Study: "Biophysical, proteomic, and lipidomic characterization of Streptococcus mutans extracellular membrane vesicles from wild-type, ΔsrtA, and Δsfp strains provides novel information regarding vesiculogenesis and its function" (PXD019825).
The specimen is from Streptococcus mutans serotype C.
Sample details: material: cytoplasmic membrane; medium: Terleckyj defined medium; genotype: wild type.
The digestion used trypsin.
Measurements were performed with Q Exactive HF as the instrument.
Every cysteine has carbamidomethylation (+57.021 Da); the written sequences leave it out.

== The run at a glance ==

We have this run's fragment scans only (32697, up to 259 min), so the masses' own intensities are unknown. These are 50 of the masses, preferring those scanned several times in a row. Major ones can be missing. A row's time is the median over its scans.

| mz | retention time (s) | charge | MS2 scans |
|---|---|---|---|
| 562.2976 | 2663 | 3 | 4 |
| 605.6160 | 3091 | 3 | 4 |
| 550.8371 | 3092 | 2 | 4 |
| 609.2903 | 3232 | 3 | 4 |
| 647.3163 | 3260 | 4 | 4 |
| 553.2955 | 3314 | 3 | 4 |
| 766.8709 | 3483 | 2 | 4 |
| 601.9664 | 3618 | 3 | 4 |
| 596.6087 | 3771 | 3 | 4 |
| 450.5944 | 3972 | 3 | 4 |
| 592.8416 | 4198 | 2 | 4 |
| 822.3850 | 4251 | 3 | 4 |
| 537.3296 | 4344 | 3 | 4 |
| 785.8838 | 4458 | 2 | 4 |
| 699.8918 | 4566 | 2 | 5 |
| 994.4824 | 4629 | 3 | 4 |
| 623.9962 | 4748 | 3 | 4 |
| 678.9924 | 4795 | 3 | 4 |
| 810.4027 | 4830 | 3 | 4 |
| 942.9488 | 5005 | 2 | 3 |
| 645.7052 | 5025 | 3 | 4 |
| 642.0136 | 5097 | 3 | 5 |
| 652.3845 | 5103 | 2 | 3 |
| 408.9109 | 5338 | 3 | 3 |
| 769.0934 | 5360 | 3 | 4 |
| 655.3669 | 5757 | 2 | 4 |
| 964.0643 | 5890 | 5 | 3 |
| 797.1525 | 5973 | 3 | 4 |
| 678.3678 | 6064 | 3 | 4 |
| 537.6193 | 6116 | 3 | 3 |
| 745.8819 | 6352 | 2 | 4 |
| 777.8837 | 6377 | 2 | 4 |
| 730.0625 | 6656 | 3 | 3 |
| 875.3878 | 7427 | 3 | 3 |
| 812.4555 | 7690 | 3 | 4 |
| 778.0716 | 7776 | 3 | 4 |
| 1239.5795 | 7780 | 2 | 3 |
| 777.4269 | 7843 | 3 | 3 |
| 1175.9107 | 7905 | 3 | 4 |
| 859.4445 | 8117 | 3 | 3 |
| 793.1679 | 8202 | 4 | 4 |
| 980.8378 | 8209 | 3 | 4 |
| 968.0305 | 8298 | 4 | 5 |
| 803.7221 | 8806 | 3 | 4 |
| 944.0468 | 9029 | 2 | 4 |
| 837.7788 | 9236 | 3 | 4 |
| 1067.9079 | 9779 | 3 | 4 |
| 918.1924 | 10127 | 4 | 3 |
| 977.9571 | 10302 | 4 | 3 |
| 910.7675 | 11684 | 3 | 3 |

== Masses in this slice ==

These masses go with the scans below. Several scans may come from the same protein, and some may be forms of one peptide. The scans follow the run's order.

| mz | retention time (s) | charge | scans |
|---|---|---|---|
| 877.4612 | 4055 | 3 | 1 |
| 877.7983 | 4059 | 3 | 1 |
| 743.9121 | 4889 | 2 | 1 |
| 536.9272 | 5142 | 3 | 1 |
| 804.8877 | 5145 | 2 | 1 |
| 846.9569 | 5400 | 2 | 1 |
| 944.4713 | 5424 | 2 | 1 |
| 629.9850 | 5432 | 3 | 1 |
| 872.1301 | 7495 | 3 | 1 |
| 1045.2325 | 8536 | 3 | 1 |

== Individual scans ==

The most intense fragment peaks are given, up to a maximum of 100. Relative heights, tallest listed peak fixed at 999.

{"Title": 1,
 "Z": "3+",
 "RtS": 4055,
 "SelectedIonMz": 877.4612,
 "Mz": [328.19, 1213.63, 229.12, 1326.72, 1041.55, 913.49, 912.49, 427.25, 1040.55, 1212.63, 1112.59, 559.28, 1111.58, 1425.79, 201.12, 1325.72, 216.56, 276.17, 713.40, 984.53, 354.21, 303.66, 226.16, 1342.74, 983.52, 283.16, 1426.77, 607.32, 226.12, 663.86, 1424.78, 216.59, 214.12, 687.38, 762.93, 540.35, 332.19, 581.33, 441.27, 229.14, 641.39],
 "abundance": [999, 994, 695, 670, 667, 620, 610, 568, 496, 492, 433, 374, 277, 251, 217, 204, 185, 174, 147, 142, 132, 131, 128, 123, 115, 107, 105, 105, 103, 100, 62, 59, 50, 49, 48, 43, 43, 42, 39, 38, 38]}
Proposed peptide: LSGSDVINLSQVIVSEQNNVVM[Oxidation]IR, tentative
Protein: Transporter (IGS65_005495, A0AAX1K115), if the peptide is right
Matched peaks:
ion	m/z
b2+	201.12
int DVI	328.19
b12+	1213.63
b13+	1326.72
b14+	1425.79

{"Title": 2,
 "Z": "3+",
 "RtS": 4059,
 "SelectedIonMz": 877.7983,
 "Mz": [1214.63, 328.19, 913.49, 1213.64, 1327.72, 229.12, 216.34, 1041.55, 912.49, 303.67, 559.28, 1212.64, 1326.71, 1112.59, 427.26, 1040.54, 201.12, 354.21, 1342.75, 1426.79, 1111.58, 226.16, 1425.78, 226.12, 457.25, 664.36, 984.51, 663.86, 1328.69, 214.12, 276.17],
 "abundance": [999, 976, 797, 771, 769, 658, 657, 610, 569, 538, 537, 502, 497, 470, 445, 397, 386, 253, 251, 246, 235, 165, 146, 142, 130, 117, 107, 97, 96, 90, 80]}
Proposed peptide: unknown

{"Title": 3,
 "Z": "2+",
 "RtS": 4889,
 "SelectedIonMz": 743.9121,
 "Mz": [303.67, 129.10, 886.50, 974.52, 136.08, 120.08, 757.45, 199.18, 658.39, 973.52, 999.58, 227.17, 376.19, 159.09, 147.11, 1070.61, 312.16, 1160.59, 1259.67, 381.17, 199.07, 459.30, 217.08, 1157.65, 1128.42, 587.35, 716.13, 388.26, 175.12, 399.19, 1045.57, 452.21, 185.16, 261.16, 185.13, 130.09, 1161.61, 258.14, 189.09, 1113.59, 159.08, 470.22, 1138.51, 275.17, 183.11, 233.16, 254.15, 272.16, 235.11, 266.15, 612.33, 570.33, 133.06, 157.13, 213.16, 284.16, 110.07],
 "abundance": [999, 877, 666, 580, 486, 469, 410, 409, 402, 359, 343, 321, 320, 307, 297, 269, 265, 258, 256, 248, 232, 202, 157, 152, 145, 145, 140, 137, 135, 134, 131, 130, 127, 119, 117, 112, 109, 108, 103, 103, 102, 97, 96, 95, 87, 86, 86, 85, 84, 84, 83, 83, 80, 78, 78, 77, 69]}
Proposed peptide: ESLSALEVAQALQK, firm
Protein: Glycerate kinase (IGS65_002070, A0AAX1K4J1)
Matched peaks:
ion	m/z
y1-H2O+	129.10
y1-NH3+	130.09
y1+	147.11
a2+	189.09
b2-H2O+	199.07
b2+	217.08
int LSA-H2O	254.15
y2-NH3+	258.14
int LSA	272.16
y2+	275.17
b3-H2O+	312.16
y3+	388.26
b4-H2O+	399.19
y4+	459.30
b5-H2O+	470.22
y5-NH3+	570.33
y5+	587.35
y6+	658.39
y7+	757.45
y8+	886.50
y9+	999.58
y10+	1070.61
y11+	1157.65

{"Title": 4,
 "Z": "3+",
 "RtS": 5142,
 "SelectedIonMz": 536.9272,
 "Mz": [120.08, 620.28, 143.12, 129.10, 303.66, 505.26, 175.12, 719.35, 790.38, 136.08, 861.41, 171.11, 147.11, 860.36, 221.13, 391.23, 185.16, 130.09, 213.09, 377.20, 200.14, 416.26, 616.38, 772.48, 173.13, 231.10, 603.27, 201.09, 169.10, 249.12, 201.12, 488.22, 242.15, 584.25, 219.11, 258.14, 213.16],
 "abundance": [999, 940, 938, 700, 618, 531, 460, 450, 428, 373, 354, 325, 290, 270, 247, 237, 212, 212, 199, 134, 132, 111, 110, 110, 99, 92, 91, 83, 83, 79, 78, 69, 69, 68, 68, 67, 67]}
Proposed peptide: GLAETEFAAVDQAMR, firm
Protein: Glycerate kinase (IGS65_002070, A0AAX1K4J1)
Matched peaks:
ion	m/z
imm(F)	120.08
a2+	143.12
b2+	171.11
y1+	175.12
int AE	201.09
int ET-H2O	213.09
int FA	219.11
int ET	231.10
b3+	242.15
y3+	377.20
y4-NH3+	488.22
y4+	505.26
y5+	620.28
y6+	719.35
y7+	790.38

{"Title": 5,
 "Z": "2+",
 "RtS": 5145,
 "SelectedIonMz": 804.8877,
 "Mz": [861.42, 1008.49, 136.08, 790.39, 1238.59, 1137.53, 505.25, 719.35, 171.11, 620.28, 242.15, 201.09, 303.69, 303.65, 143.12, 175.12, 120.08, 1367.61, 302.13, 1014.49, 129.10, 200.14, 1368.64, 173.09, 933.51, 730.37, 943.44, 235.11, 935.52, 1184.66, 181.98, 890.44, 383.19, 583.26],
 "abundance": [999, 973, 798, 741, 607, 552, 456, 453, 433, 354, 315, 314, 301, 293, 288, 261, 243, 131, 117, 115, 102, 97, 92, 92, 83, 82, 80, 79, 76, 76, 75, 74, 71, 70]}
The same neutral mass as scan 4, in a different charge state and at about the same time. Recurring here: scan 4's b2+, b3+, y1+, y4+, y5+, y6+ and y7+.
Proposed peptide: GLAETEFAAVDQAMR, firm
Protein: Glycerate kinase (IGS65_002070, A0AAX1K4J1)
Matched peaks:
ion	m/z
imm(F)	120.08
a2+	143.12
b2+	171.11
int AE-CO	173.09
y1+	175.12
int AE	201.09
b3+	242.15
int AET	302.13
y4+	505.25
y5+	620.28
y6+	719.35
y7+	790.39
y8+	861.42
y9+	1008.49
y10+	1137.53
y11+	1238.59

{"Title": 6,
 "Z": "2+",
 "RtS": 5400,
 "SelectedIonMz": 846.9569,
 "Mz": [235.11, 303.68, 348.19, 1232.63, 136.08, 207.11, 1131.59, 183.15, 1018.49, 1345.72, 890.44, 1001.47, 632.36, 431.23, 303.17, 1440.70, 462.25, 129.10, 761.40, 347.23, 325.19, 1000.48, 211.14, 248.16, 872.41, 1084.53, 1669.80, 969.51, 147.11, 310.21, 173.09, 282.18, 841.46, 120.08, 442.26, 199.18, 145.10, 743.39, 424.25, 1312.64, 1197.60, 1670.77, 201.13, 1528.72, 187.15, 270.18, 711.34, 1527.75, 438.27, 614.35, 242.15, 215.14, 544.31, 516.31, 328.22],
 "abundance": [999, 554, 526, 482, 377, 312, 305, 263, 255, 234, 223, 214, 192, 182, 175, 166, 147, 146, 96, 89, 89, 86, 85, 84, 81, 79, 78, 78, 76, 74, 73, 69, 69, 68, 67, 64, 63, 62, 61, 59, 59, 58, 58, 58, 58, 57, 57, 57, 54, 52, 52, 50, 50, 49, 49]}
Proposed peptide: YALLTLQEEGLDVTK, firm
Protein: Transporter (IGS65_005495, A0AAX1K115)
Matched peaks:
ion	m/z
y1-H2O+	129.10
imm(Y)	136.08
y1+	147.11
int LT-CO	187.15
int VT	201.13
a2+	207.11
int LT	215.14
b2+	235.11
int LQ	242.15
y2+	248.16
int LLT-H2O	310.21
int LLT	328.22
y3+	347.23
b3+	348.19
y4+	462.25
b5-H2O+	544.31
y6-H2O+	614.35
y6+	632.36
y7-H2O+	743.39
y7+	761.40
y8+	890.44
y9-NH3+	1001.47
y9+	1018.49
y10+	1131.59
y11+	1232.63
y12+	1345.72

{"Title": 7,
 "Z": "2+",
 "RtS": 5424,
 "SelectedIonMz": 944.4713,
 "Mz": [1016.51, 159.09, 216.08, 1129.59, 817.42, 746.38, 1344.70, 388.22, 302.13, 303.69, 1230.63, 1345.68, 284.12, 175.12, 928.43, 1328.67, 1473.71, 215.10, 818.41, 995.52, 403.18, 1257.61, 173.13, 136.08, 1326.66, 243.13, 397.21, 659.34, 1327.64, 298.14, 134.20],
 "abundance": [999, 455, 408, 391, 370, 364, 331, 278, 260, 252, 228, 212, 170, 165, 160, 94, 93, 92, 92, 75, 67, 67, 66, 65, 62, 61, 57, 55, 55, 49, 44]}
Proposed peptide: VDSLENTLAQASQNLER, firm
Protein: Glycerate kinase (IGS65_002070, A0AAX1K4J1)
Matched peaks:
ion	m/z
y1+	175.12
b2+	215.10
int LE	243.13
b3-H2O+	284.12
b3+	302.13
b4-H2O+	397.21
y5+	659.34
y6+	746.38
y7+	817.42
y9+	1016.51
y10+	1129.59
y11+	1230.63
y12-H2O+	1326.66
y12-NH3+	1327.64
y12+	1344.70
y13+	1473.71

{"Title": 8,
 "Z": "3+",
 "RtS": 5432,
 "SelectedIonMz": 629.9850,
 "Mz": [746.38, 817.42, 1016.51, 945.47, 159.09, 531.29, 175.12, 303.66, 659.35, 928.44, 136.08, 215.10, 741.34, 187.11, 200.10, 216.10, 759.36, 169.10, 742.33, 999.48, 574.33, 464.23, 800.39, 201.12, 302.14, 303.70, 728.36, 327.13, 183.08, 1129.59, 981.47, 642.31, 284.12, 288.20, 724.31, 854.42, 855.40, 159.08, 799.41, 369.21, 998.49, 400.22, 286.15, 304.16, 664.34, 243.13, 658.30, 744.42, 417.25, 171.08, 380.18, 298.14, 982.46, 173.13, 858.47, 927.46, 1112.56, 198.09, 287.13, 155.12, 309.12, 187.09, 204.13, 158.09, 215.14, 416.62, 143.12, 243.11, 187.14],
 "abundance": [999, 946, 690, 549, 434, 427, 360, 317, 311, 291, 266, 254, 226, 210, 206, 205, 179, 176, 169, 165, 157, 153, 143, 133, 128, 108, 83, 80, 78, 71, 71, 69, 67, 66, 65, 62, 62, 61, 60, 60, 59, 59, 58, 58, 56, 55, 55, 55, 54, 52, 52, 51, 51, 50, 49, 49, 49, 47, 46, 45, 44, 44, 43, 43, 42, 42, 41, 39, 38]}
Same neutral mass as scan 7, in a different charge state and at about the same time. The peaks in common include scan 7's b2+, b3+, y1+, y5+, y6+, y7+, y9+ and y10+.
Proposed peptide: VDSLENTLAQASQNLER, firm
Protein: Glycerate kinase (IGS65_002070, A0AAX1K4J1)
Matched peaks:
ion	m/z
y1-NH3+	158.09
int AS	159.08
int SL-CO	173.13
y1+	175.12
a2+	187.11
int TL-CO	187.14
int NT-H2O	198.09
int AQ	200.10
int SL	201.12
b2+	215.10
int TL	215.14
int NT	216.10
int QN	243.11
int LE	243.13
b3-H2O+	284.12
y2-H2O+	286.15
y2-NH3+	287.13
b3+	302.14
y2+	304.16
y3-NH3+	400.22
y3+	417.25
y8-H2O++	464.23
y4+	531.29
y5-NH3+	642.31
b6+	658.30
y5+	659.35
y6-H2O+	728.36
b7-H2O+	741.34
b7-NH3+	742.33
y6+	746.38
b7+	759.36
y7-H2O+	799.41
y7-NH3+	800.39
y7+	817.42
b8-H2O+	854.42
b8-NH3+	855.40
y8-H2O+	927.46
y8-NH3+	928.44
y8+	945.47
y9-NH3+	999.48
y9+	1016.51
y10-NH3+	1112.56
y10+	1129.59

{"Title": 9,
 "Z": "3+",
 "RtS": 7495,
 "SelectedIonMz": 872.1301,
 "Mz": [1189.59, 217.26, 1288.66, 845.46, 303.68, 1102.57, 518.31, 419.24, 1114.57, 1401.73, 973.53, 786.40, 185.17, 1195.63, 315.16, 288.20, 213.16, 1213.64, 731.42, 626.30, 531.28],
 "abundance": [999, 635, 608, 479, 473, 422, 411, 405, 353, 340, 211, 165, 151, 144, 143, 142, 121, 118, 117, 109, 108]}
Proposed peptide: LSGSDVINLSQVIVSEQNNVVMIR, firm
Protein: Transporter (IGS65_005495, A0AAX1K115)
Matched peaks:
ion	m/z
int VI-CO	185.17
int VI	213.16
y2+	288.20
int NLS	315.16
y3+	419.24
y4+	518.31
y6+	731.42
b8+	786.40
y7+	845.46
y8+	973.53
y9+	1102.57
b11+	1114.57
y10+	1189.59
b12-H2O+	1195.63
b12+	1213.64
y11+	1288.66
y12+	1401.73

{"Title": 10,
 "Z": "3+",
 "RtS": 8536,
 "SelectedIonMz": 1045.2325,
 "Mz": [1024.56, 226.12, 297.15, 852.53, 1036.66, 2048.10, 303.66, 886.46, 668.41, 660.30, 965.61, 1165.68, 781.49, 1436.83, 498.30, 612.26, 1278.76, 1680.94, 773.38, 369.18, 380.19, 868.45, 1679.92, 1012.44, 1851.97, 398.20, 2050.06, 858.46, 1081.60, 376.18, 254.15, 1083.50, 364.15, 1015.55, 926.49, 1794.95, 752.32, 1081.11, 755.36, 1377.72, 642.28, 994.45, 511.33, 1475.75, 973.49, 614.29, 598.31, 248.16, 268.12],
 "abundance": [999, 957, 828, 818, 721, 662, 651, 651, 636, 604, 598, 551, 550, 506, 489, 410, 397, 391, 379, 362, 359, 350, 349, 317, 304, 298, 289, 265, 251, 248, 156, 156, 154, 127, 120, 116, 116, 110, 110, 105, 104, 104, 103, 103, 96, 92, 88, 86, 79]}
Proposed peptide: SLPQATFDLLPVGDGGEGTLEALALGLHLTK, firm
Protein: Glycerate kinase (IGS65_002070, A0AAX1K4J1)
Matched peaks:
ion	m/z
int PQ	226.12
y2+	248.16
int PVG	254.15
int PQA	297.15
int TFD	364.15
int PVGD	369.18
int FDL	376.18
int PQAT	398.20
y4+	498.30
b6+	598.31
int PQATFD	660.30
y6+	668.41
y7+	781.49
y8+	852.53
y19++	926.49
y9+	965.61
b9+	973.49
y21-H2O++	1015.55
y21++	1024.56
y10+	1036.66
y22++	1081.11
y11+	1165.68
y12+	1278.76
y14+	1436.83
y17+	1679.92
y18+	1794.95
y19+	1851.97
y21+	2048.10

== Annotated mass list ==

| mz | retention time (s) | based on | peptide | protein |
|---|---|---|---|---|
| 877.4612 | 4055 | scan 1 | LSGSDVINLSQVIVSEQNNVVM[Oxidation]IR (uncertain) | Transporter (A0AAX1K115), if the peptide is right |
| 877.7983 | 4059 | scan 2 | unlabelled | - |
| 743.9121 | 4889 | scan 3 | ESLSALEVAQALQK | Glycerate kinase (A0AAX1K4J1) |
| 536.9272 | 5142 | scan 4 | GLAETEFAAVDQAMR | Glycerate kinase (A0AAX1K4J1) |
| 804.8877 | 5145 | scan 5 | GLAETEFAAVDQAMR | Glycerate kinase (A0AAX1K4J1) |
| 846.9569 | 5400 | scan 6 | YALLTLQEEGLDVTK | Transporter (A0AAX1K115) |
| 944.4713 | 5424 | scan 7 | VDSLENTLAQASQNLER | Glycerate kinase (A0AAX1K4J1) |
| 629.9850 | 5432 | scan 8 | VDSLENTLAQASQNLER | Glycerate kinase (A0AAX1K4J1) |
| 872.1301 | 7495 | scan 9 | LSGSDVINLSQVIVSEQNNVVMIR | Transporter (A0AAX1K115) |
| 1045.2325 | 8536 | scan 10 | SLPQATFDLLPVGDGGEGTLEALALGLHLTK | Glycerate kinase (A0AAX1K4J1) |

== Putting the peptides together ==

- Scans 3, 4, 5, 7, 8 and 10: 4 peptides of Glycerate kinase (IGS65_002070, A0AAX1K4J1). These scans cover residues 12-25, 30-60, 211-225 and 341-357 of its 384 residues.
- Scans 6 and 9: 2 peptides of Transporter (IGS65_005495, A0AAX1K115). These scans cover residues 96-110 and 137-160 of its 231 residues. Scan 1 may belong here too.